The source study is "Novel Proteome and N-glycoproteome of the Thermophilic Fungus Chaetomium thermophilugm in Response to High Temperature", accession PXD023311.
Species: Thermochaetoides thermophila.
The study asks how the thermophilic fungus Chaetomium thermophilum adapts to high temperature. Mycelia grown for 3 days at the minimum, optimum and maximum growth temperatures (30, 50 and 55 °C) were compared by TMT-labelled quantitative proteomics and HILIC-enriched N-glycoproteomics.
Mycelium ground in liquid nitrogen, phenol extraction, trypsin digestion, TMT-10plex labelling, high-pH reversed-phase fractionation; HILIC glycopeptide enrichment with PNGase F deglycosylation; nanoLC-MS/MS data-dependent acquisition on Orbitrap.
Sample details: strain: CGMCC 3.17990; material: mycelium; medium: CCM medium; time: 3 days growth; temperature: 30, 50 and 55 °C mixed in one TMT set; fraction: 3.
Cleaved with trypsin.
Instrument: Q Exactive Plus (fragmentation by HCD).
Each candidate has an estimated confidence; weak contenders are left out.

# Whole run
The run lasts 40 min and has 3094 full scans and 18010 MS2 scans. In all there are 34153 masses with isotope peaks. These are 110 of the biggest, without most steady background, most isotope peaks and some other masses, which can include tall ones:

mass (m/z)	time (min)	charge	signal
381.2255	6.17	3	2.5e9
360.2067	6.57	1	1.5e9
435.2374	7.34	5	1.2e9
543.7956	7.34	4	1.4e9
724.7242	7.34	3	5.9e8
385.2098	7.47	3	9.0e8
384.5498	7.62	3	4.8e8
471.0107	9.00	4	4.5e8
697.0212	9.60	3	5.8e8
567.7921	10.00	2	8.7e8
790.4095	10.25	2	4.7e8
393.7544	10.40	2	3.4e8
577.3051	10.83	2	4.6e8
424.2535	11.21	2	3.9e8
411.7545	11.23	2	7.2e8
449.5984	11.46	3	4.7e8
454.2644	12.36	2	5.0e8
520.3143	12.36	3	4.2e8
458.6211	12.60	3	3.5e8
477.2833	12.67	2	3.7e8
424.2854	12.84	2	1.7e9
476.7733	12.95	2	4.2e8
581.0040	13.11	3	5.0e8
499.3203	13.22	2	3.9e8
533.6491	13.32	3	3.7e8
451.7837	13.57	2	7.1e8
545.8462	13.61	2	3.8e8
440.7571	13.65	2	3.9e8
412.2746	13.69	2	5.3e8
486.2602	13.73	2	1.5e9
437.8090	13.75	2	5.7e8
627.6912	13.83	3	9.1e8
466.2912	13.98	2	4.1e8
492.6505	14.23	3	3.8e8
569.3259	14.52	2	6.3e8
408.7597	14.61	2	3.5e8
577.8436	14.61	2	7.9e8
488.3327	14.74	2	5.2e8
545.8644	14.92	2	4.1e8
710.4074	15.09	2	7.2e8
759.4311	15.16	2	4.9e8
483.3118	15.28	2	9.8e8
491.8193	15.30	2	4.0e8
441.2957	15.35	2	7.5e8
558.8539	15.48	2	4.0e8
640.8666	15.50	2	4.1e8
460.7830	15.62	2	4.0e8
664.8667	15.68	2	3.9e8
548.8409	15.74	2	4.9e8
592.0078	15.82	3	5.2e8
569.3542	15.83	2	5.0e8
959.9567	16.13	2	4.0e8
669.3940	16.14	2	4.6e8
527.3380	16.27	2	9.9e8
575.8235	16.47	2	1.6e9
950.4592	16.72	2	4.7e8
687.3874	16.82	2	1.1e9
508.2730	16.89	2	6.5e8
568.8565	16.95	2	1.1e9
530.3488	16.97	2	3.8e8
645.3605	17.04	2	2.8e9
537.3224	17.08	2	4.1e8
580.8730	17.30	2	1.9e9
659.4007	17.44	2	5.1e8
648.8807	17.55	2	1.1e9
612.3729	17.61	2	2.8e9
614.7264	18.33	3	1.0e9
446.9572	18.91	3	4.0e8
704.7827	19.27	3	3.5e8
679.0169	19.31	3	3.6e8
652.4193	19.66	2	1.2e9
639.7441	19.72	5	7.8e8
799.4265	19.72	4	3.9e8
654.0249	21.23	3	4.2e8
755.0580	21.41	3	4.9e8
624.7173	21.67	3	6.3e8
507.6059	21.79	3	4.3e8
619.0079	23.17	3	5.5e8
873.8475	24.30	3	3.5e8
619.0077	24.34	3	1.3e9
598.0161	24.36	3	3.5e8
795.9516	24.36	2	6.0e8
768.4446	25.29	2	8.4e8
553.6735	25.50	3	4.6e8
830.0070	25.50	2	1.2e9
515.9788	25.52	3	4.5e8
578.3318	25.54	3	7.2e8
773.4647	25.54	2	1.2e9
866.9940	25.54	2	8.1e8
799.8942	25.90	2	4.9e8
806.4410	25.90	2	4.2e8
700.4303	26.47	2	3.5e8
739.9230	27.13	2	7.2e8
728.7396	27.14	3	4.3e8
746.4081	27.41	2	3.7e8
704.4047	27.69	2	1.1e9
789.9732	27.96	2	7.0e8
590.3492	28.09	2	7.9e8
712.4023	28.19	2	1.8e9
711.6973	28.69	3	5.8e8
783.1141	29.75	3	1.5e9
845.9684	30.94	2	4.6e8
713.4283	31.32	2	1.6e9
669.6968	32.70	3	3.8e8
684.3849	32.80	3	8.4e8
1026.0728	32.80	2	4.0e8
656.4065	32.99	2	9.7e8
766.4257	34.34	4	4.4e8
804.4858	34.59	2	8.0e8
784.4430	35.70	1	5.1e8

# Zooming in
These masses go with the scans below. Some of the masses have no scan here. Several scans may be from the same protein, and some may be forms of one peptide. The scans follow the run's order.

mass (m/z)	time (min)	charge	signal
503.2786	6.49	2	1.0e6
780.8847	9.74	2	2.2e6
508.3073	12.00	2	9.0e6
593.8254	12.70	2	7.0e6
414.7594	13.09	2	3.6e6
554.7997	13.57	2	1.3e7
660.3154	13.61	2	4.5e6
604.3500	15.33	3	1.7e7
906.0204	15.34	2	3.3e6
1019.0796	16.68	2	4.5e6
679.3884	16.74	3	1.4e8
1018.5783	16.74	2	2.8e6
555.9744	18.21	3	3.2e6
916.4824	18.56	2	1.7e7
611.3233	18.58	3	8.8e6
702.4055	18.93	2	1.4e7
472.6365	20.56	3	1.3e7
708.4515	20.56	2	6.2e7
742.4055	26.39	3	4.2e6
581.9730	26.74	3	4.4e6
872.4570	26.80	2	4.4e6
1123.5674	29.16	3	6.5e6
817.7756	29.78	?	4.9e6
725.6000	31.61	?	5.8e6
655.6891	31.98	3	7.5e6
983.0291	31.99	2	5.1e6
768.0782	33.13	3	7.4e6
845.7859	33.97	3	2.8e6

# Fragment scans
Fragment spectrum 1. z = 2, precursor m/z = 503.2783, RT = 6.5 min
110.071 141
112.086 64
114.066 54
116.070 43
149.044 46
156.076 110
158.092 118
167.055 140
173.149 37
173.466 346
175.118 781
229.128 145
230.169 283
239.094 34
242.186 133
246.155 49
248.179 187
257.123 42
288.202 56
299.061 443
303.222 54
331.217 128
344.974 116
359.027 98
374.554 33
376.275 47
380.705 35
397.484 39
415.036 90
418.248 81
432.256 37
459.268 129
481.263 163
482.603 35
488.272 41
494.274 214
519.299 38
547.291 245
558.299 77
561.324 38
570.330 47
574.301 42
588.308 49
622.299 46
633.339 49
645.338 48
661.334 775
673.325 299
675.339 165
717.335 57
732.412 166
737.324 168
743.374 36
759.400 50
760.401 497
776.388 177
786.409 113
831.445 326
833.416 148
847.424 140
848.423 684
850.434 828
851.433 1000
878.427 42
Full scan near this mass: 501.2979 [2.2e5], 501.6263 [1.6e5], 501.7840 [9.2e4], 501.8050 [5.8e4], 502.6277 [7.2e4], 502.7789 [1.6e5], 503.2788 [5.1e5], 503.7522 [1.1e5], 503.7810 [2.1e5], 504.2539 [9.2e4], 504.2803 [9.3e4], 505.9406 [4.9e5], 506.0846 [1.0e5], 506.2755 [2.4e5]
Plausible peptides: {"(ac)-RFLDSVAR": 0.30, "none of these": 0.70}
Source protein: Cellobiose dehydrogenase-like cytochrome domain-containing protein (CTHT_0046500, G0S9N2, Chaetomium thermophilum), if the peptide is right
Ion assignments: y1+ 175.118, y2+ 246.155, y4+ 432.256, y5+ 547.291, b3+ 459.268, b4+ 574.301, b5+ 661.334, b6+ 760.401, b6++ 380.705, b7+ 831.445, y1-NH3+ 158.092, y2-NH3+ 229.128, b6-NH3+ 743.374, a5+ 633.339, precursor-H2O++ 494.274, imm(R-NH3) 112.086

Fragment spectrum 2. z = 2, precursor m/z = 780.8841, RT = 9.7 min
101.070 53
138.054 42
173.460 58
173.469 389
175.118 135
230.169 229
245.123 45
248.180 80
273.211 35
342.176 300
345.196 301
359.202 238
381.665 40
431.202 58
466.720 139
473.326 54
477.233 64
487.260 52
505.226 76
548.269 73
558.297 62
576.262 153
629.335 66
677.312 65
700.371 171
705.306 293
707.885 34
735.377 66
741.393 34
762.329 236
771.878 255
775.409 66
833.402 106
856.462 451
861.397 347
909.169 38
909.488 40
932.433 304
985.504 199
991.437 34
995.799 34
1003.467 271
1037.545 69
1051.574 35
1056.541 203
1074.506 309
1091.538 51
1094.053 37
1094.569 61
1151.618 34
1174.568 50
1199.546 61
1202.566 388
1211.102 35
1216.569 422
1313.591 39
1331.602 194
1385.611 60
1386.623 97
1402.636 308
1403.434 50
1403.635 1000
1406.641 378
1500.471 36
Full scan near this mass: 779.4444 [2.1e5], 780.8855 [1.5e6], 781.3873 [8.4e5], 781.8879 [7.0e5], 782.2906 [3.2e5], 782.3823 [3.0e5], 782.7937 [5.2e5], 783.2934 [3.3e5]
Plausible peptides: {"(tmt)-DC(cam)AEGVAAAQPSR": 0.99}
Source protein: Vacuolar membrane-associated protein IML1 (CTHT_0033540, G0S5T4, Chaetomium thermophilum)
Ion assignments: y1+ 175.118, y3+ 359.202, y4+ 487.260, y5+ 558.297, y6+ 629.335, y7+ 700.371, y9+ 856.462, y10+ 985.504, y11+ 1056.541, y12+ 1216.569, b1+ 345.196, b2+ 505.226, b3+ 576.262, b4+ 705.306, b5+ 762.329, b6+ 861.397, b7+ 932.433, b8+ 1003.467, b9+ 1074.506, b10+ 1202.566, y2-NH3+ 245.123, y3-NH3+ 342.176, y12-NH3+ 1199.546, a2+ 477.233, a3+ 548.269, a4+ 677.312, a6+ 833.402, a10+ 1174.568, precursor-H2O++ 771.878, imm(Q) 101.070, whole tag 230.169

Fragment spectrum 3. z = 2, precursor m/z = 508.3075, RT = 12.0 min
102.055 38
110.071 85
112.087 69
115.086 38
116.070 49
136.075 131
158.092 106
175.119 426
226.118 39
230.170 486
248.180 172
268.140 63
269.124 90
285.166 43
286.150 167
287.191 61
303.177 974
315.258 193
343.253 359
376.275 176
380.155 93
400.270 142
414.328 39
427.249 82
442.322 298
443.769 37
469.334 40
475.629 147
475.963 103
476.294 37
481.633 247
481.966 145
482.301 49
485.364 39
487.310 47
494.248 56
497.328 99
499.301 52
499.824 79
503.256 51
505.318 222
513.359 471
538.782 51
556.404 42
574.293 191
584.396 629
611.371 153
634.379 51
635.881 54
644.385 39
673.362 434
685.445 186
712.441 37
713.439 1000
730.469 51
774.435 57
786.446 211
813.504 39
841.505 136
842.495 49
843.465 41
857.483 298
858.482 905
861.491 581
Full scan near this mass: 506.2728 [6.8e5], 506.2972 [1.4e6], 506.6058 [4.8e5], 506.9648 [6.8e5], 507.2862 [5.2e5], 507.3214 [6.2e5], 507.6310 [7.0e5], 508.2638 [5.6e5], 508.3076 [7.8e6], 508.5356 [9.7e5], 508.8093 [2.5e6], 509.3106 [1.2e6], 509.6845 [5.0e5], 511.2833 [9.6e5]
Plausible peptides: {"(tmt)-LVAAEQR": 0.99}
Source protein: Cyclin-like domain-containing protein (CTHT_0069020, G0SH78, Chaetomium thermophilum)
Ion assignments: y1+ 175.119, y2+ 303.177, y4+ 503.256, y5+ 574.293, y6+ 673.362, b1+ 343.253, b2+ 442.322, b3+ 513.359, b4+ 584.396, b5+ 713.439, y1-NH3+ 158.092, y2-H2O+ 285.166, y2-NH3+ 286.150, a1+ 315.258, a2+ 414.328, a3+ 485.364, a4+ 556.404, a5+ 685.445, precursor-H2O++ 499.301, imm(E) 102.055, imm(R-NH3) 112.087, whole tag 230.170

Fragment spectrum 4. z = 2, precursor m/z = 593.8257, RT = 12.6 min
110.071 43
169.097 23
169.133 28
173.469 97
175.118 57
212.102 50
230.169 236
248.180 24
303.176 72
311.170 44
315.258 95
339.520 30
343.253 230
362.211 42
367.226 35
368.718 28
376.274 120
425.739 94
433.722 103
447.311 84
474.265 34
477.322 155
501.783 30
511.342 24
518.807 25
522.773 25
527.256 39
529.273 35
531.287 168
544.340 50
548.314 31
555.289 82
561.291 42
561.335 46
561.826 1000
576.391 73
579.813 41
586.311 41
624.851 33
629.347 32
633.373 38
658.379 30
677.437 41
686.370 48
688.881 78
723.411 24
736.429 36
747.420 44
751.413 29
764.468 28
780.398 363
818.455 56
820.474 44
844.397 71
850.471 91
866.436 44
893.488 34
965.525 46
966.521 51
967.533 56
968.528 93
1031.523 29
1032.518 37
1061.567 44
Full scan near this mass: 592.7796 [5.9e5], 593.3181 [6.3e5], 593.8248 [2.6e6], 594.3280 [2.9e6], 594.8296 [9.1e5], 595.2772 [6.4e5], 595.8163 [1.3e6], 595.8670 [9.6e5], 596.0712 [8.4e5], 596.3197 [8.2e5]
Plausible peptides: {"(tmt)-LPAM(ox)PEGAR": 0.90}
Source protein: 1,3-beta-glucanosyltransferase (CTHT_0035460, G0S6S8, Chaetomium thermophilum)
Ion assignments: y1+ 175.118, y3+ 303.176, y5+ 529.273, y8+ 844.397, b1+ 343.253, b3+ 511.342, b4+ 658.379, y8-CH4SO+ 780.398, b6-CH4SO+ 820.474, a1+ 315.258, precursor-CH4SO++ 561.826, whole tag 230.169

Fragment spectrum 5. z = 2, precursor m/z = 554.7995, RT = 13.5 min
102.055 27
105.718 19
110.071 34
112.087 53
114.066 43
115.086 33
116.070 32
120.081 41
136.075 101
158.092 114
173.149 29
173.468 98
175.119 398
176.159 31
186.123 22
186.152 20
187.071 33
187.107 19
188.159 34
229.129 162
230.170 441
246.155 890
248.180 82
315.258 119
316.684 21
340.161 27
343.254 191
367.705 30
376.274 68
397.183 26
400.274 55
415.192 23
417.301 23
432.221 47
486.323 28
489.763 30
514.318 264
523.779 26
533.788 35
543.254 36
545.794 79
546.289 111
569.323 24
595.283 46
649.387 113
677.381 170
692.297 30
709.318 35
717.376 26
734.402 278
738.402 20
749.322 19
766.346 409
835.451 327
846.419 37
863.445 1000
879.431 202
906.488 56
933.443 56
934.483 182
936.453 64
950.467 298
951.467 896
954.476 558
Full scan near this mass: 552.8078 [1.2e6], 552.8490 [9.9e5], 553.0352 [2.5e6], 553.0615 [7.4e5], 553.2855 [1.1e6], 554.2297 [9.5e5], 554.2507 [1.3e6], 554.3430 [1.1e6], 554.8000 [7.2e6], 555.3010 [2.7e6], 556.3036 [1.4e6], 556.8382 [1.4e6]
Plausible peptides: {"(tmt)-LGNYGEAR": 0.99}
Source protein: Mitochondrial fission 1 protein (CTHT_0030000, G0S8I4, Chaetomium thermophilum)
Ion assignments: y1+ 175.119, y2+ 246.155, y4+ 432.221, y5+ 595.283, y7+ 766.346, b1+ 343.254, b2+ 400.274, b3+ 514.318, b4+ 677.381, b5+ 734.402, b6+ 863.445, b7+ 934.483, y1-NH3+ 158.092, y2-NH3+ 229.129, y4-NH3+ 415.192, y6-NH3+ 692.297, y7-NH3+ 749.322, b5-NH3+ 717.376, b6-NH3+ 846.419, a1+ 315.258, a3+ 486.323, a4+ 649.387, a6+ 835.451, a7+ 906.488, precursor-H2O++ 545.794, precursor-NH3++ 546.289, internal GE 187.071, imm(E) 102.055, imm(R-NH3) 112.087, imm(Y) 136.075, whole tag 230.170

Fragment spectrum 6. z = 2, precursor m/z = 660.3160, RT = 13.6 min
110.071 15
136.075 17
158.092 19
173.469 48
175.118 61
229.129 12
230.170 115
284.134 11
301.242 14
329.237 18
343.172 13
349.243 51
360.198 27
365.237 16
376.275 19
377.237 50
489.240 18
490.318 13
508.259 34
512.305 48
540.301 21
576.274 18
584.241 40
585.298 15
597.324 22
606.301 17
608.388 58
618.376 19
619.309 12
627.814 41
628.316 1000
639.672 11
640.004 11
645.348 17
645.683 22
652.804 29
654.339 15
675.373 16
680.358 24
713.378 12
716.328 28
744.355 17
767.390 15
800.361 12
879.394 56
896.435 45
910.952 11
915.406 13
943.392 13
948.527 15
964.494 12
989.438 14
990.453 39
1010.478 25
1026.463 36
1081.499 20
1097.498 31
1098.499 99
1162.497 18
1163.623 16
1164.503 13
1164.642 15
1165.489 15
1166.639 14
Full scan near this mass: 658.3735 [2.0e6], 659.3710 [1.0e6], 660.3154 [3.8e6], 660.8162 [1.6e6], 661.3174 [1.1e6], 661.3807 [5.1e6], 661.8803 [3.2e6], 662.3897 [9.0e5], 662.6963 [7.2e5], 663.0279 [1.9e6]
Plausible peptides: {"(tmt)-FYGM(ox)SENAR": 0.99}
Source protein: NADH-ubiquinone oxidoreductase-like protein (CTHT_0011100, G0S0S8, Chaetomium thermophilum)
Ion assignments: y1+ 175.118, y3+ 360.198, y4+ 489.240, y5+ 576.274, y8+ 943.392, b1+ 377.237, b2+ 540.301, b3+ 597.324, b4+ 744.355, y1-NH3+ 158.092, y2-NH3+ 229.129, y3-NH3+ 343.172, y7-CH4SO+ 716.328, y8-CH4SO+ 879.394, b4-CH4SO+ 680.358, b5-CH4SO+ 767.390, b6-CH4SO+ 896.435, b7-CH4SO+ 1010.478, a1+ 349.243, a2+ 512.305, precursor-CH4SO++ 628.316, imm(Y) 136.075, whole tag 230.170

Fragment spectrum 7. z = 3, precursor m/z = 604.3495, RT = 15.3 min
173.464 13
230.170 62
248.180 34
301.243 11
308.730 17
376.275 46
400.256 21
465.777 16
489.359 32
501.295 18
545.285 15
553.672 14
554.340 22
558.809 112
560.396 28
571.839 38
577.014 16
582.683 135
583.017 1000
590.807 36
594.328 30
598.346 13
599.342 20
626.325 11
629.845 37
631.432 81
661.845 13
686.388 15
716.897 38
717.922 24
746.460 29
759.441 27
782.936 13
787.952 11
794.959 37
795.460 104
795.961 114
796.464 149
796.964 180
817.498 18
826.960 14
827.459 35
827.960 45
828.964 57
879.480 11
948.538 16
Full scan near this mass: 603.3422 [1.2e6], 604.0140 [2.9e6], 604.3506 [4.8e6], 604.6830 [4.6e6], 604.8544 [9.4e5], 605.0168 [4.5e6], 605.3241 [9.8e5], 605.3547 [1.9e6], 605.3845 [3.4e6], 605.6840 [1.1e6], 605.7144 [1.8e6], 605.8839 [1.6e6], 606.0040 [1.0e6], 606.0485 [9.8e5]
Plausible peptides: {"(tmt)-M(ox)K(tmt)EMADAALK(tmt)": 0.90}
Source protein: Valine--tRNA ligase, mitochondrial (CTHT_0011860, G0S102, Chaetomium thermophilum)
Ion assignments: y1+ 376.275, y2+ 489.359, y3+ 560.396, y4+ 631.432, y5+ 746.460, y6+ 817.498, y7+ 948.538, y9++ 717.922, b6++ 590.807, b7++ 626.325, b8++ 661.845, precursor-CH4SO+++ 583.017, precursor-H2O+++ 598.346, whole tag 230.170

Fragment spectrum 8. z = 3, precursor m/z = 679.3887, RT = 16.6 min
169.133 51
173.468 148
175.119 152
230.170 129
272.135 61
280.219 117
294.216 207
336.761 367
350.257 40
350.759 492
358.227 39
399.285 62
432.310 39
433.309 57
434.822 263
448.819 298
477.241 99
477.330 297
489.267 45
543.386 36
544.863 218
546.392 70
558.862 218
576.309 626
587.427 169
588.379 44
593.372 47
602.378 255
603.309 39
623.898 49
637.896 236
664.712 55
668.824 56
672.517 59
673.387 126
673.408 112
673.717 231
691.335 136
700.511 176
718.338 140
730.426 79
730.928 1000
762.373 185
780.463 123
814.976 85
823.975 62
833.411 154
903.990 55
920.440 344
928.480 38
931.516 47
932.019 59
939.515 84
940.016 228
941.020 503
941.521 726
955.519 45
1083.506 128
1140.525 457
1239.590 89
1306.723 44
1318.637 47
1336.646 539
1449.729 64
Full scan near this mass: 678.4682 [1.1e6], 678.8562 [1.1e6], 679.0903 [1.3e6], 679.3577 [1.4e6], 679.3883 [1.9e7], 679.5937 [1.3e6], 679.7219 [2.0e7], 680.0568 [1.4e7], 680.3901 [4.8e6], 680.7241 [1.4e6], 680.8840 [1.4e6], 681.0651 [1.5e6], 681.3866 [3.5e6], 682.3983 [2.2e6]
Plausible peptides: {"(tmt)-K(tmt)IPVGYSAADVSTNR": 0.99}
Source protein: 1,3-beta-glucanosyltransferase (CTHT_0035460, G0S6S8, Chaetomium thermophilum)
Ion assignments: y1+ 175.119, y4+ 477.241, y5+ 576.309, y6+ 691.335, y7+ 762.373, y8+ 833.411, y9+ 920.440, y10+ 1083.506, y11+ 1140.525, y12+ 1239.590, y13+ 1336.646, y13++ 668.824, y14+ 1449.729, b1+ 587.427, b1++ 294.216, b2+ 700.511, b2++ 350.759, b3++ 399.285, b4++ 448.819, b5++ 477.330, b6++ 558.862, b7++ 602.378, b8++ 637.896, b9++ 673.408, b10++ 730.928, b11++ 780.463, b12++ 823.975, b14++ 931.516, y2-NH3+ 272.135, y13-H2O+ 1318.637, b7-H2O++ 593.372, b12-H2O++ 814.976, a2+ 672.517, precursor-H2O+++ 673.387, precursor-NH3+++ 673.717, whole tag 230.170, b14++ M+1 932.019

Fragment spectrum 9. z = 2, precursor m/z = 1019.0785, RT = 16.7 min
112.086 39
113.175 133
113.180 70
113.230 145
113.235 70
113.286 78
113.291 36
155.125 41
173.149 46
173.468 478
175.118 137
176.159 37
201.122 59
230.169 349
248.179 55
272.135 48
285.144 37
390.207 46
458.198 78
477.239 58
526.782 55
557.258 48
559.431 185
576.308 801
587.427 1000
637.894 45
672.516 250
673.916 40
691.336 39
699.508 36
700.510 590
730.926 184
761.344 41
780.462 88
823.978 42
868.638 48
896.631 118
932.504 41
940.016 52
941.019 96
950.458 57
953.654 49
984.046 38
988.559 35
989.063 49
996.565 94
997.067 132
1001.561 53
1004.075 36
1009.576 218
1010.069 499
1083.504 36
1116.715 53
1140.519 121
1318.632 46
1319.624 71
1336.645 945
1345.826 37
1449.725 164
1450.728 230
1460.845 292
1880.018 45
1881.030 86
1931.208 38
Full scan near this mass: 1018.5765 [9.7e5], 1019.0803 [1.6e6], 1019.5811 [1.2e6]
Plausible peptides: {"(tmt)-K(tmt)IPVGYSAADVSTNR as its M+1 isotope": 0.99}
Source protein: 1,3-beta-glucanosyltransferase (CTHT_0035460, G0S6S8, Chaetomium thermophilum)
Ion assignments: y1+ 175.118, y3+ 390.207, y4+ 477.239, y5+ 576.308, y6+ 691.336, y10+ 1083.504, y11+ 1140.519, y13+ 1336.645, y14+ 1449.725, b1+ 587.427, b2+ 700.510, b4+ 896.631, b5+ 953.654, b6+ 1116.715, b8++ 637.894, b9+ 1345.826, b10+ 1460.845, b10++ 730.926, b11++ 780.462, b12++ 823.978, y2-NH3+ 272.135, y13-H2O+ 1318.632, y13-NH3+ 1319.624, a1+ 559.431, a2+ 672.516, a4+ 868.638, precursor-H2O++ 1009.576, precursor-NH3++ 1010.069, imm(R-NH3) 112.086, whole tag 230.169, y14+ M+1 1450.728

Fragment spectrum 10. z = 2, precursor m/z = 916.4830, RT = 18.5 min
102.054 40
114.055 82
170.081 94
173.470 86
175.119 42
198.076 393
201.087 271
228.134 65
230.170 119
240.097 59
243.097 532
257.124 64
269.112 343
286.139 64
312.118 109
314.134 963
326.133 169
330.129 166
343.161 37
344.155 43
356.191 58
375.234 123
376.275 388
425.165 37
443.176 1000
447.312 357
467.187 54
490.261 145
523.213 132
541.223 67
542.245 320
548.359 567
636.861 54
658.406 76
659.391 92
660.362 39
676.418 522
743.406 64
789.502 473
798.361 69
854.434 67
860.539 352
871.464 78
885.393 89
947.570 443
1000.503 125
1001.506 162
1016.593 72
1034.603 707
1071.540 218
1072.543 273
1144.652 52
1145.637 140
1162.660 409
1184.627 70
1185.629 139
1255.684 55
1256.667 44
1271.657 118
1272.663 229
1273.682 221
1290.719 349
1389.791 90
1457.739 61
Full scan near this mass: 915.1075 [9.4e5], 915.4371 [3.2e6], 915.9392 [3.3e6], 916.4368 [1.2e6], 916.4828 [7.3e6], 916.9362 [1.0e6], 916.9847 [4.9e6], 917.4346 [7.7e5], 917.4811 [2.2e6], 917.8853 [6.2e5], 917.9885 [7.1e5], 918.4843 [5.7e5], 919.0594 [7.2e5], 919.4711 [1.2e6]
Plausible peptides: {"(ac)-AEAEVQQSSALQTAK(tmt)": 0.99}
Source protein: Carrier protein (Ymc1)-like protein (CTHT_0016270, G0S278, Chaetomium thermophilum)
Ion assignments: y1+ 376.275, y2+ 447.312, y3+ 548.359, y4+ 676.418, y5+ 789.502, y6+ 860.539, y7+ 947.570, y8+ 1034.603, y9+ 1162.660, y10+ 1290.719, y11+ 1389.791, b1+ 114.055, b2+ 243.097, b3+ 314.134, b4+ 443.176, b5+ 542.245, b7+ 798.361, b8+ 885.393, y4-H2O+ 658.406, y4-NH3+ 659.391, y8-H2O+ 1016.593, y9-H2O+ 1144.652, y9-NH3+ 1145.637, y10-NH3+ 1273.682, y10-H2O++ 636.861, b4-H2O+ 425.165, a3+ 286.139, internal EA 201.087, internal VQ 228.134, internal QQ 257.124, internal EAE-H2O 312.118, internal EAE 330.129, internal QQS 344.155, internal VQQ 356.191, imm(E) 102.054, whole tag 230.170

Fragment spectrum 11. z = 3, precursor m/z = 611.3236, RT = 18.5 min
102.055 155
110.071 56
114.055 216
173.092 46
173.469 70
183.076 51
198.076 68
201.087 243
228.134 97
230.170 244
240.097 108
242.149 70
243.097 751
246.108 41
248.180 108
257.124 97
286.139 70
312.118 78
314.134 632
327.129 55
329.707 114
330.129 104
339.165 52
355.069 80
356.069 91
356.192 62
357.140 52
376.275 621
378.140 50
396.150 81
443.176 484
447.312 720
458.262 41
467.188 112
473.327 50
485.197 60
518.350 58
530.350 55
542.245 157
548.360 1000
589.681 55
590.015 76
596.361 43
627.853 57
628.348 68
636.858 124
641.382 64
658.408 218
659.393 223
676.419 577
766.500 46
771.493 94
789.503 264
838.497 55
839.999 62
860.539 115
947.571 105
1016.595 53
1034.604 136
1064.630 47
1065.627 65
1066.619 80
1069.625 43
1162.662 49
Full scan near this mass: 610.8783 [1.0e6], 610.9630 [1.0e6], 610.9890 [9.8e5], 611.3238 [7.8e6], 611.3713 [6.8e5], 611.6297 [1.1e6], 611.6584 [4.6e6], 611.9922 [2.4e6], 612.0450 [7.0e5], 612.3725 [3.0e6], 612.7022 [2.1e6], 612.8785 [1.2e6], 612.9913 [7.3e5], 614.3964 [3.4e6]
The same neutral mass as scan 10, in a different charge state and at about the same time. Recurring here: that scan's y2+, y3+, y4+, y5+, y6+, y7+, y8+ and y9+.
Plausible peptides: {"(ac)-AEAEVQQSSALQTAK(tmt)": 0.99}
Source protein: Carrier protein (Ymc1)-like protein (CTHT_0016270, G0S278, Chaetomium thermophilum)
Ion assignments: y1+ 376.275, y2+ 447.312, y3+ 548.360, y4+ 676.419, y5+ 789.503, y6+ 860.539, y7+ 947.571, y8+ 1034.604, y9+ 1162.662, b1+ 114.055, b2+ 243.097, b3+ 314.134, b4+ 443.176, b5+ 542.245, y3-H2O+ 530.350, y4-H2O+ 658.408, y4-NH3+ 659.393, y4-H2O++ 329.707, y5-H2O+ 771.493, y8-H2O+ 1016.595, y10-H2O++ 636.858, a3+ 286.139, internal TA 173.092, internal EA-H2O 183.076, internal EA 201.087, internal VQ 228.134, internal LQ 242.149, internal SSA 246.108, internal QQ 257.124, internal EAE-H2O 312.118, internal EAE 330.129, internal VQQ 356.192, imm(E) 102.055, whole tag 230.170

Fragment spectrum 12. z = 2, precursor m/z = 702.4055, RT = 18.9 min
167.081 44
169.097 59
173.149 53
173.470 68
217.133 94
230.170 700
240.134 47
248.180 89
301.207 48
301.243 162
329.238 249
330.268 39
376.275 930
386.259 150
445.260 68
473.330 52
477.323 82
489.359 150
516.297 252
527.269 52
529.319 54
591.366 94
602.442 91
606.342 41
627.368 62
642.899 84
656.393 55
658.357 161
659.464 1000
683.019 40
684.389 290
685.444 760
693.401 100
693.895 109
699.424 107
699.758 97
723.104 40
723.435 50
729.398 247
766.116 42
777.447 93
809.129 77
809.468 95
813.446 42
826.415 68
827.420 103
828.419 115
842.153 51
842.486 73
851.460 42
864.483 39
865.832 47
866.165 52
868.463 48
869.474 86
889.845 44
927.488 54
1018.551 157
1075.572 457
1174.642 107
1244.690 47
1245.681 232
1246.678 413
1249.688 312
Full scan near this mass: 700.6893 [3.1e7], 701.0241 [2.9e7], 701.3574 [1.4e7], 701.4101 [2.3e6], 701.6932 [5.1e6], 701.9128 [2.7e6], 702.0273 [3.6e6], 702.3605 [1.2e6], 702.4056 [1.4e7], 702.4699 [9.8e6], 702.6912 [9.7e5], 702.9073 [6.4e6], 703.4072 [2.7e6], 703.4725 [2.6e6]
Plausible peptides: {"(tmt)-VGPGSWNTK(tmt)": 0.99}
Source protein: Uncharacterized protein (CTHT_0054750, G0SBT8, Chaetomium thermophilum)
Ion assignments: y1+ 376.275, y2+ 477.323, y3+ 591.366, y4+ 777.447, y5+ 864.483, y7+ 1018.551, y8+ 1075.572, b1+ 329.238, b2+ 386.259, b5+ 627.368, b6+ 813.446, b7+ 927.488, a1+ 301.243, precursor-H2O++ 693.401, precursor-NH3++ 693.895, whole tag 230.170

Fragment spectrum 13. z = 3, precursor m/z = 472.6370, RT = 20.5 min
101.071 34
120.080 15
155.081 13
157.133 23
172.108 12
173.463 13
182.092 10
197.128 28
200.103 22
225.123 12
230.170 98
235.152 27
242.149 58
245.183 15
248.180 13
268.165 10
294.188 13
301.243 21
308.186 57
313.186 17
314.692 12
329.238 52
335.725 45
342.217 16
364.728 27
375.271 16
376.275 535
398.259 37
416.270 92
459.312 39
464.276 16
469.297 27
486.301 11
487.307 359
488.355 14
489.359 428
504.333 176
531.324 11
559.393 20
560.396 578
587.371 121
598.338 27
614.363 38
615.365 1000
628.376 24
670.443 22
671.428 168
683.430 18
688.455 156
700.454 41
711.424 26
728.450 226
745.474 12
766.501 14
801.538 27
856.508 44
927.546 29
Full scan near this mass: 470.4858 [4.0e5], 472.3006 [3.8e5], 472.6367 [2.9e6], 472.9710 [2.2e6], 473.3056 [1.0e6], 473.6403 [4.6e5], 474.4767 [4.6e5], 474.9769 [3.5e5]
Plausible peptides: {"(tmt)-VSAQLQAIK(tmt)": 0.99}
Source protein: Valine--tRNA ligase, mitochondrial (CTHT_0011860, G0S102, Chaetomium thermophilum)
Ion assignments: y1+ 376.275, y2+ 489.359, y2++ 245.183, y3+ 560.396, y4+ 688.455, y5+ 801.538, b1+ 329.238, b2+ 416.270, b3+ 487.307, b4+ 615.365, b5+ 728.450, b6+ 856.508, b7+ 927.546, y4-H2O+ 670.443, y4-NH3+ 671.428, b2-H2O+ 398.259, b3-H2O+ 469.297, b4-NH3+ 598.338, b5-NH3+ 711.424, a1+ 301.243, a3+ 459.312, a4+ 587.371, a5+ 700.454, internal AQ-CO 172.108, internal AQ 200.103, internal QL 242.149, internal AQL 313.186, imm(Q) 101.071, whole tag 230.170

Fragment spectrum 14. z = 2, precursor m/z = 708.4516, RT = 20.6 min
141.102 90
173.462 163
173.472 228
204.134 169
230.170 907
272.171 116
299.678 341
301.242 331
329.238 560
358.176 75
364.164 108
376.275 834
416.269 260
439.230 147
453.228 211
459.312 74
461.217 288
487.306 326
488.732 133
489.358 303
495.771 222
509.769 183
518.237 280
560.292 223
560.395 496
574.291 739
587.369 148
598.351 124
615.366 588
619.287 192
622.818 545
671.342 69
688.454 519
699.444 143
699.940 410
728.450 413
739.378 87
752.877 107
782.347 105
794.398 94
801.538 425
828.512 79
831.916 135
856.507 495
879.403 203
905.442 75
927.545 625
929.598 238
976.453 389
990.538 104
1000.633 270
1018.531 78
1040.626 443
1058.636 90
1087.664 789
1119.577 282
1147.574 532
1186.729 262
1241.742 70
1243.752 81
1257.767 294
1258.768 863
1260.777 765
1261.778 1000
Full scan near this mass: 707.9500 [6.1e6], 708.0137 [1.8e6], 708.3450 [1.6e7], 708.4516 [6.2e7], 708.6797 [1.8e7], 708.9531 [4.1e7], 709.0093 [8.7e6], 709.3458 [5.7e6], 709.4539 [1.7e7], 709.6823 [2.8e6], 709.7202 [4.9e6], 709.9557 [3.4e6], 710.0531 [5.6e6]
Same neutral mass as scan 13, at another charge and at about the same time. Recurring here: that scan's b5+, b6+, b7+, y1+, y2+, y3+, y4+ and y5+.
Plausible peptides: {"(tmt)-VSAQLQAIK(tmt)": 0.99}
Source protein: Valine--tRNA ligase, mitochondrial (CTHT_0011860, G0S102, Chaetomium thermophilum)
Ion assignments: y1+ 376.275, y2+ 489.358, y3+ 560.395, y4+ 688.454, y5+ 801.538, y6+ 929.598, y7+ 1000.633, y8+ 1087.664, b1+ 329.238, b2+ 416.269, b3+ 487.306, b4+ 615.366, b5+ 728.450, b6+ 856.507, b7+ 927.545, b8+ 1040.626, a1+ 301.242, a3+ 459.312, a4+ 587.369, a6+ 828.512, precursor-H2O++ 699.444, precursor-NH3++ 699.940, whole tag 230.170

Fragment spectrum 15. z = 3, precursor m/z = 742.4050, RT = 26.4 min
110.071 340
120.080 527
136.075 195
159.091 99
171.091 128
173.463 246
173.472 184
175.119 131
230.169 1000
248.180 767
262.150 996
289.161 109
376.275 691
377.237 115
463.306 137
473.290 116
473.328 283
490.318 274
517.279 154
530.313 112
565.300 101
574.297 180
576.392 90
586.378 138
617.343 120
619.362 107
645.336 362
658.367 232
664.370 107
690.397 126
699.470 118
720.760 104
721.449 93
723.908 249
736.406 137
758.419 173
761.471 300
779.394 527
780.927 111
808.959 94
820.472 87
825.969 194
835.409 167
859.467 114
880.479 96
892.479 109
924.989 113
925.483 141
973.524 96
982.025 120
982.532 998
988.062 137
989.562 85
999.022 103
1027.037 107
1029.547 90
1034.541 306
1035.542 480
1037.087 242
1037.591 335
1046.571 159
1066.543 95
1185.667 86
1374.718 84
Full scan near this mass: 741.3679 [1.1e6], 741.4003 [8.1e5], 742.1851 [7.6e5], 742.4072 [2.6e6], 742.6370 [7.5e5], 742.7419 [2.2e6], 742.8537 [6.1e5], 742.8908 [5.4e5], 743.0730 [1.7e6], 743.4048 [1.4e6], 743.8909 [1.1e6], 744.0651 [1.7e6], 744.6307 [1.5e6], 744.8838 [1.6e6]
Plausible peptides: {"(tmt)-FMGVDISSIGGK(tmt)PTDSR": 0.99}
Source protein: Carboxypeptidase (CTHT_0063260, G0SEC5, Chaetomium thermophilum)
Ion assignments: y1+ 175.119, y2+ 262.150, y7+ 989.562, y8+ 1046.571, y12++ 723.908, y15++ 859.467, y16++ 924.989, b1+ 377.237, b3+ 565.300, b4+ 664.370, b5+ 779.394, b6+ 892.479, b8+ 1066.543, b12++ 825.969, b15++ 982.532, y8-NH3+ 1029.547, y11-H2O++ 658.367, b15-H2O++ 973.524, precursor-H2O+++ 736.406, imm(F) 120.080, whole tag 230.169, y16++ M+1 925.483

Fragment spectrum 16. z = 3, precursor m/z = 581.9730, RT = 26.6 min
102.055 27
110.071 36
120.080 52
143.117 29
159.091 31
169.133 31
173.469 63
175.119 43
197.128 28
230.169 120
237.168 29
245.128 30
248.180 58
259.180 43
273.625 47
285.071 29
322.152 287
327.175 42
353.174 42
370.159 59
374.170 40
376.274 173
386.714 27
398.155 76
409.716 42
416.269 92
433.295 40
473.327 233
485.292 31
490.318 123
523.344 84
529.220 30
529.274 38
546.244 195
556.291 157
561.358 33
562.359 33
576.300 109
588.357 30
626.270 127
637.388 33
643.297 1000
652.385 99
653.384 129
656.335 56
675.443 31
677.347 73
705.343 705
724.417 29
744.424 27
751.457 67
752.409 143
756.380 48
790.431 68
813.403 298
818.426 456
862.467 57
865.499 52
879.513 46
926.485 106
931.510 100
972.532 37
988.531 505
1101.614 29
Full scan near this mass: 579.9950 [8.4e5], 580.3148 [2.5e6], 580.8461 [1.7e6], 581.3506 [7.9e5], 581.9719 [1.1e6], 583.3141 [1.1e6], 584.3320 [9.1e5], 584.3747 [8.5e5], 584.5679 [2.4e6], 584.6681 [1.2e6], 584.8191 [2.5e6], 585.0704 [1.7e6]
Plausible peptides: {"(tmt)-SVC(cam)EILGIPPC(cam)NR": 0.99}
Source protein: ribose-phosphate diphosphokinase (CTHT_0004740, G0RXY6, Chaetomium thermophilum)
Ion assignments: y1+ 175.119, y4+ 546.244, y4++ 273.625, y5+ 643.297, y5++ 322.152, y6+ 756.380, y7+ 813.403, y8+ 926.485, b2+ 416.269, b3+ 576.300, b4+ 705.343, b5+ 818.426, b6+ 931.510, b7+ 988.531, b8+ 1101.614, y4-NH3+ 529.220, y5-NH3+ 626.270, a4+ 677.347, a5+ 790.431, imm(E) 102.055, whole tag 230.169

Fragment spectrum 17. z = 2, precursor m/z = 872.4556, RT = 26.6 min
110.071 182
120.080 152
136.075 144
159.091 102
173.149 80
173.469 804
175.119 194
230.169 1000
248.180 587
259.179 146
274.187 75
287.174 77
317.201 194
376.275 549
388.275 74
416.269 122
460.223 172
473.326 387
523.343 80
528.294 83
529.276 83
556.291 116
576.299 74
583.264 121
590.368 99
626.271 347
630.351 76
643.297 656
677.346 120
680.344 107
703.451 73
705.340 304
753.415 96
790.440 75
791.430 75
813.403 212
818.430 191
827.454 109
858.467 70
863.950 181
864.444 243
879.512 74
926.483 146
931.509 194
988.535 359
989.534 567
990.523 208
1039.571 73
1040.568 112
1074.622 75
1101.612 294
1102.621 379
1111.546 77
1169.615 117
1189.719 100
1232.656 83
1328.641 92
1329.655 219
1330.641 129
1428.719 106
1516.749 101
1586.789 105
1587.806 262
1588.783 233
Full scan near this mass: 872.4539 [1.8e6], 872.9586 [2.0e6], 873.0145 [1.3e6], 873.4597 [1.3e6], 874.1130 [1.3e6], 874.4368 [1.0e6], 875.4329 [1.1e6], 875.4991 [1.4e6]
The same neutral mass as scan 16, in a different charge state and at about the same time. Shared peaks include that scan's b5+, b6+, b7+, b8+, y1+, y5+, y7+ and y8+.
Plausible peptides: {"(tmt)-SVC(cam)EILGIPPC(cam)NR": 0.99}
Source protein: ribose-phosphate diphosphokinase (CTHT_0004740, G0RXY6, Chaetomium thermophilum)
Ion assignments: y1+ 175.119, y5+ 643.297, y7+ 813.403, y8+ 926.483, y9+ 1039.571, y11+ 1328.641, b1+ 317.201, b2+ 416.269, b3+ 576.299, b4+ 705.340, b5+ 818.430, b6+ 931.509, b7+ 988.535, b8+ 1101.612, y5-NH3+ 626.271, a2+ 388.275, a4+ 677.346, precursor-NH3++ 863.950, whole tag 230.169, precursor-NH3++ M+1 864.444, b8+ M+1 1102.621

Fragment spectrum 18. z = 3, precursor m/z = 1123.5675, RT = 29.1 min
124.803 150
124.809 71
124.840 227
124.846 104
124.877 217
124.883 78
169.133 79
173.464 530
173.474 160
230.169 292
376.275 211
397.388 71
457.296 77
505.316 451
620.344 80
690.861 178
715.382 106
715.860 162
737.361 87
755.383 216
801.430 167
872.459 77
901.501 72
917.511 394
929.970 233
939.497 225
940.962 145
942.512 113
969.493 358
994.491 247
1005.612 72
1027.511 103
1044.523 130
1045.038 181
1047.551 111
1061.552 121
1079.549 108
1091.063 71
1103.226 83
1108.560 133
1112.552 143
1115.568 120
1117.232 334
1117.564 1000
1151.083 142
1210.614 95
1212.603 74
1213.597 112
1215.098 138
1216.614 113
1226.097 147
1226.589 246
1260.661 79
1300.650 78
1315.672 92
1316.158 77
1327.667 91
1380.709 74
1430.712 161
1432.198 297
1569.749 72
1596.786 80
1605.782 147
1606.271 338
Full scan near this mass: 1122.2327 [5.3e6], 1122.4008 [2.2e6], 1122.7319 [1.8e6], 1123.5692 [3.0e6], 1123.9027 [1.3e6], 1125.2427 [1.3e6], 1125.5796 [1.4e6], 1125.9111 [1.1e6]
Plausible peptides: {"(tmt)-QRNSALEHSQETGAAGEGRQGNPEEEK(tmt) as its M+1 isotope": 0.25, "none of these": 0.75}
Source protein: Vacuolar membrane-associated protein IML1 (CTHT_0033540, G0S5T4, Chaetomium thermophilum), if the peptide is right
Ion assignments: y1+ 376.275, y2+ 505.316, y9+ 1315.672, y16++ 929.970, y17++ 994.491, b10+ 1380.709, b10++ 690.861, b11++ 755.383, b25++ 1432.198, precursor-H2O+++ 1117.232, precursor-NH3+++ 1117.564, whole tag 230.169

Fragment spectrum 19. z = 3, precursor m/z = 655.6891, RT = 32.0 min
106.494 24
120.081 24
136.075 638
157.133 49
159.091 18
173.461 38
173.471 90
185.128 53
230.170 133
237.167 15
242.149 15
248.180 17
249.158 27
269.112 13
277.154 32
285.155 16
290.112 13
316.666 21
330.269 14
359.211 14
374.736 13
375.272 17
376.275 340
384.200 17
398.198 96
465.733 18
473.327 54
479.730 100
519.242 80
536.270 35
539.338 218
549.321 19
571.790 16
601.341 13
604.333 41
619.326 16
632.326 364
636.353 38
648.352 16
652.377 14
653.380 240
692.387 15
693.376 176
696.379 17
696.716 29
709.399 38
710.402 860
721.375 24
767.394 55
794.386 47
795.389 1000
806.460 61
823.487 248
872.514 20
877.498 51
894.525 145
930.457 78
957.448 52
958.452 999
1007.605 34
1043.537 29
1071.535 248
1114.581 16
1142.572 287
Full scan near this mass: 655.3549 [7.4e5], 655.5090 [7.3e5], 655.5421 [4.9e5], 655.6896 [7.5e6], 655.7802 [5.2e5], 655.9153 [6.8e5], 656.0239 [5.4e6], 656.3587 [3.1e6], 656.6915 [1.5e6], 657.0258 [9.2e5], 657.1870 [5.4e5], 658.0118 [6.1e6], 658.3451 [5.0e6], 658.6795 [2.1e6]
Plausible peptides: {"(tmt)-EC(cam)LYYLALGNYK(tmt)": 0.99}
Source protein: Mitochondrial fission 1 protein (CTHT_0030000, G0S8I4, Chaetomium thermophilum)
Ion assignments: y1+ 376.275, y2+ 539.338, y3+ 653.380, y4+ 710.402, y5+ 823.487, y6+ 894.525, y7+ 1007.605, b1+ 359.211, b2+ 519.242, b3+ 632.326, b4+ 795.389, b5+ 958.452, b6+ 1071.535, b7+ 1142.572, y3-NH3+ 636.353, y4-H2O+ 692.387, y4-NH3+ 693.376, y5-NH3+ 806.460, y6-NH3+ 877.498, a3+ 604.333, a4+ 767.394, a5+ 930.457, a6+ 1043.537, a7+ 1114.581, internal LA-CO 157.133, internal LA 185.128, internal ALG 242.149, internal LY-CO 249.158, internal LY 277.154, internal LGN 285.155, imm(Y) 136.075, whole tag 230.170

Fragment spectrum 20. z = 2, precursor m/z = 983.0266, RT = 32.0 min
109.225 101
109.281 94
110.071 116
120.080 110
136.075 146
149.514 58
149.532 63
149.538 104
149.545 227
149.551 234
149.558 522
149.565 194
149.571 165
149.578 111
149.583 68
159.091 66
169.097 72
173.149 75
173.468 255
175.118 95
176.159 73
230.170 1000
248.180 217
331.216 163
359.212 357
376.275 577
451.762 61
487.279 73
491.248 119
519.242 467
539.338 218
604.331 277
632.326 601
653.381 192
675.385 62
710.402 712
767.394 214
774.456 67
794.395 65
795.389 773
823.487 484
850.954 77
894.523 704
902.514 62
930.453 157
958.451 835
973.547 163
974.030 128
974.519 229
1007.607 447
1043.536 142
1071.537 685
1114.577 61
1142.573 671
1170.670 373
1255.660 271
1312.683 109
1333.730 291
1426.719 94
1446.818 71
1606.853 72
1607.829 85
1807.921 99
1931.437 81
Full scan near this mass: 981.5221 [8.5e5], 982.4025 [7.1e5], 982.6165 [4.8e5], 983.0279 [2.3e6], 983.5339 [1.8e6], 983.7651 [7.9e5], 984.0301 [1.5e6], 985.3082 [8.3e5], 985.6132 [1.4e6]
Same neutral mass as scan 19, in a different charge state and at about the same time. Recurring here: that scan's b7+, y1+, y2+, y3+, y4+, y5+, y6+ and y7+.
Plausible peptides: {"(tmt)-EC(cam)LYYLALGNYK(tmt)": 0.99}
Source protein: Mitochondrial fission 1 protein (CTHT_0030000, G0S8I4, Chaetomium thermophilum)
Ion assignments: y1+ 376.275, y2+ 539.338, y3+ 653.381, y4+ 710.402, y5+ 823.487, y6+ 894.523, y7+ 1007.607, y8+ 1170.670, y9+ 1333.730, y10+ 1446.818, y11+ 1606.853, b1+ 359.212, b2+ 519.242, b3+ 632.326, b4+ 795.389, b5+ 958.451, b6+ 1071.537, b7+ 1142.573, b8+ 1255.660, b9+ 1312.683, b10+ 1426.719, a1+ 331.216, a2+ 491.248, a3+ 604.331, a4+ 767.394, a5+ 930.453, a6+ 1043.536, a7+ 1114.577, precursor-H2O++ 974.030, precursor-NH3++ 974.519, imm(Y) 136.075, whole tag 230.170
Likely interfering peptide: (tmt)-GSITSVQAVYVPADDLTDPAPATTFAHLDATTVLSR, charge 4, m/z 983.26; its peaks: y1+ 175.118, b5+ 675.385, b6+ 774.456, b7+ 902.514, b8+ 973.547

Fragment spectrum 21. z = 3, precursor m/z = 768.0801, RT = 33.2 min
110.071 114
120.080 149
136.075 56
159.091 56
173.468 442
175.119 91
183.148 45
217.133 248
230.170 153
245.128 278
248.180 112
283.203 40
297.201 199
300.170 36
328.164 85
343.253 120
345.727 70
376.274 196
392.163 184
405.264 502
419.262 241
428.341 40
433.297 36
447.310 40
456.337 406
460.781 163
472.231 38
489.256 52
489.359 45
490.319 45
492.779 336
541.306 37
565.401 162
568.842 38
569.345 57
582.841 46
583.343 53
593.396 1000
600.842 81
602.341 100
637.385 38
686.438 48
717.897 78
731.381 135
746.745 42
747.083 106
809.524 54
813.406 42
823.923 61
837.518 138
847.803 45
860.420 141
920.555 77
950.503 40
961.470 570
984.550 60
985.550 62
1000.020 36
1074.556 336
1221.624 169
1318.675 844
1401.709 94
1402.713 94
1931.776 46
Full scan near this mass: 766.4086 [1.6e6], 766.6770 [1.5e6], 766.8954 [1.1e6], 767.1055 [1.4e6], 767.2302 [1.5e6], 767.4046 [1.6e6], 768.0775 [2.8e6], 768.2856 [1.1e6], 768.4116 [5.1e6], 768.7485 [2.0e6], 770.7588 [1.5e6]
Plausible peptides: {"(tmt)-LLHPFM(ox)PFITEELWQR": 0.99}
Source protein: Valine--tRNA ligase, mitochondrial (CTHT_0011860, G0S102, Chaetomium thermophilum)
Ion assignments: y1+ 175.119, y3+ 489.256, y4+ 602.341, y5+ 731.381, y6+ 860.420, y7+ 961.470, y8+ 1074.556, y9+ 1221.624, y10+ 1318.675, b1+ 343.253, b2+ 456.337, b3+ 593.396, b3++ 297.201, b4++ 345.727, b5+ 837.518, b5++ 419.262, b6+ 984.550, b6++ 492.779, b7++ 541.306, y3-NH3+ 472.231, y11-CH4SO+ 1401.709, b6-CH4SO+ 920.555, a2+ 428.341, a3+ 565.401, a5+ 809.524, precursor-CH4SO+++ 746.745, internal PF-CO 217.133, internal PF 245.128, internal LW 300.170, internal PFM(ox) 392.163, imm(H) 110.071, imm(F) 120.080, imm(W) 159.091, whole tag 230.170, precursor-CH4SO+++ M+1 747.083, b6+ M+1 985.550, y11-CH4SO+ M+1 1402.713

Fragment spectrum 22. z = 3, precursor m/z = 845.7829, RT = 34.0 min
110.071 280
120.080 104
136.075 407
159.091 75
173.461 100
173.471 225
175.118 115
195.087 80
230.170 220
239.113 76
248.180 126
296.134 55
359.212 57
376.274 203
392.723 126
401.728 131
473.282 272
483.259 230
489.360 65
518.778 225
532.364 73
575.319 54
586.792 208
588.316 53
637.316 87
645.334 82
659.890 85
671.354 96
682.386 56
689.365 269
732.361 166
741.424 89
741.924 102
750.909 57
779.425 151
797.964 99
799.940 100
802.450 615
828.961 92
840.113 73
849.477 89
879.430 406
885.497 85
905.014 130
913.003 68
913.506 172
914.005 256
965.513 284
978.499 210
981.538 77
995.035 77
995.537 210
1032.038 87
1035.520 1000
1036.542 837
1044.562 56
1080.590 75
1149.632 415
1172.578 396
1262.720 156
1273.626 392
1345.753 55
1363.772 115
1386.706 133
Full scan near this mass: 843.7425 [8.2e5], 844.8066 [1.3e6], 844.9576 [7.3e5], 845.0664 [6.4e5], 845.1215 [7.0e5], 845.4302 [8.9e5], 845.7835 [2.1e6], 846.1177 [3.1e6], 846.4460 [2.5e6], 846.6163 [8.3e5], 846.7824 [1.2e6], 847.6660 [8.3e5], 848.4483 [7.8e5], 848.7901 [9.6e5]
Plausible peptides: {"(tmt)-EGATTIYALITHGVFSGDAINR": 0.99}
Source protein: ribose-phosphate diphosphokinase (CTHT_0004740, G0RXY6, Chaetomium thermophilum)
Ion assignments: y1+ 175.118, y4+ 473.282, y6+ 645.334, y7+ 732.361, y8+ 879.430, y9+ 978.499, y10+ 1035.520, y11+ 1172.578, y11++ 586.792, y12+ 1273.626, y12++ 637.316, y13+ 1386.706, b1+ 359.212, b4+ 588.316, b5+ 689.365, b6+ 802.450, b7+ 965.513, b8+ 1036.542, b9+ 1149.632, b10+ 1262.720, b11+ 1363.772, b12++ 750.909, b13++ 779.425, b14++ 828.961, b18++ 1032.038, b5-H2O+ 671.354, b11-H2O+ 1345.753, precursor-NH3+++ 840.113, internal HG 195.087, internal TH 239.113, internal THG 296.134, imm(H) 110.071, imm(F) 120.080, imm(Y) 136.075, whole tag 230.170

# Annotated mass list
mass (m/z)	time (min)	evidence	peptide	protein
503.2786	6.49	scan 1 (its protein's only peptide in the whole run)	(ac)-RFLDSVAR (only a guess)	Cellobiose dehydrogenase-like cytochrome domain-containing protein (G0S9N2), if the peptide is right (rests on one peptide)
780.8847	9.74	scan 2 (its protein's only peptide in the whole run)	(tmt)-DC(cam)AEGVAAAQPSR	Vacuolar membrane-associated protein IML1 (G0S5T4) (rests on one peptide)
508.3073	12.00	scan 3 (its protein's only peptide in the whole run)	(tmt)-LVAAEQR	Cyclin-like domain-containing protein (G0SH78) (rests on one peptide)
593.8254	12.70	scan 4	(tmt)-LPAM(ox)PEGAR	1,3-beta-glucanosyltransferase (G0S6S8)
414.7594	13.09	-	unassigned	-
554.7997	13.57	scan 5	(tmt)-LGNYGEAR	Mitochondrial fission 1 protein (G0S8I4)
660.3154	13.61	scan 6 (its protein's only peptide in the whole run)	(tmt)-FYGM(ox)SENAR	NADH-ubiquinone oxidoreductase-like protein (G0S0S8) (rests on one peptide)
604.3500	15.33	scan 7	(tmt)-M(ox)K(tmt)EMADAALK(tmt)	Valine--tRNA ligase, mitochondrial (G0S102)
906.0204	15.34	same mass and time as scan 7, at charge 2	(tmt)-M(ox)K(tmt)EMADAALK(tmt)	Valine--tRNA ligase, mitochondrial (G0S102)
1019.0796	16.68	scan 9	(tmt)-K(tmt)IPVGYSAADVSTNR as its M+1 isotope	1,3-beta-glucanosyltransferase (G0S6S8)
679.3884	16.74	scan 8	(tmt)-K(tmt)IPVGYSAADVSTNR	1,3-beta-glucanosyltransferase (G0S6S8)
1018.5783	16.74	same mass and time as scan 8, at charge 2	(tmt)-K(tmt)IPVGYSAADVSTNR	1,3-beta-glucanosyltransferase (G0S6S8)
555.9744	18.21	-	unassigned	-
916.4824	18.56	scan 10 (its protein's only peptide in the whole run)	(ac)-AEAEVQQSSALQTAK(tmt)	Carrier protein (Ymc1)-like protein (G0S278) (rests on one peptide)
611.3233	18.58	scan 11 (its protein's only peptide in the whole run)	(ac)-AEAEVQQSSALQTAK(tmt)	Carrier protein (Ymc1)-like protein (G0S278) (rests on one peptide)
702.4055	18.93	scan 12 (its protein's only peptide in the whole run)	(tmt)-VGPGSWNTK(tmt)	Uncharacterized protein (G0SBT8) (rests on one peptide)
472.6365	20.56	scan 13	(tmt)-VSAQLQAIK(tmt)	Valine--tRNA ligase, mitochondrial (G0S102)
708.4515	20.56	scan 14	(tmt)-VSAQLQAIK(tmt)	Valine--tRNA ligase, mitochondrial (G0S102)
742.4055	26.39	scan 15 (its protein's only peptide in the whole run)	(tmt)-FMGVDISSIGGK(tmt)PTDSR	Carboxypeptidase (G0SEC5) (rests on one peptide)
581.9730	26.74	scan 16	(tmt)-SVC(cam)EILGIPPC(cam)NR	ribose-phosphate diphosphokinase (G0RXY6)
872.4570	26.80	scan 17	(tmt)-SVC(cam)EILGIPPC(cam)NR	ribose-phosphate diphosphokinase (G0RXY6)
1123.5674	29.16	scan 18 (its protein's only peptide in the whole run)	(tmt)-QRNSALEHSQETGAAGEGRQGNPEEEK(tmt) as its M+1 isotope (only a guess)	Vacuolar membrane-associated protein IML1 (G0S5T4), if the peptide is right (rests on one peptide)
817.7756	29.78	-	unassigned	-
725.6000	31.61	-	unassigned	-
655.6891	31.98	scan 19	(tmt)-EC(cam)LYYLALGNYK(tmt)	Mitochondrial fission 1 protein (G0S8I4)
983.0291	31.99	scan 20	(tmt)-EC(cam)LYYLALGNYK(tmt)	Mitochondrial fission 1 protein (G0S8I4)
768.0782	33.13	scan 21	(tmt)-LLHPFM(ox)PFITEELWQR	Valine--tRNA ligase, mitochondrial (G0S102)
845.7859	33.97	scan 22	(tmt)-EGATTIYALITHGVFSGDAINR	ribose-phosphate diphosphokinase (G0RXY6)

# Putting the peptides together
- Scans 4, 8 and 9: 2 peptides of 1,3-beta-glucanosyltransferase (CTHT_0035460, G0S6S8, Chaetomium thermophilum). These scans cover residues 196-210 and 371-379 of its 453 residues.
- Scans 5, 19 and 20: 2 peptides of Mitochondrial fission 1 protein (CTHT_0030000, G0S8I4, Chaetomium thermophilum). These scans cover residues 74-93 of its 153 residues.
- Scans 7, 13, 14 and 21: 3 peptides of Valine--tRNA ligase, mitochondrial (CTHT_0011860, G0S102, Chaetomium thermophilum). These scans cover residues 451-460, 823-838 and 909-917 of its 1037 residues.
- Scans 16, 17 and 22: 2 peptides of ribose-phosphate diphosphokinase (CTHT_0004740, G0RXY6, Chaetomium thermophilum). These scans cover residues 19-31 and 357-378 of its 435 residues.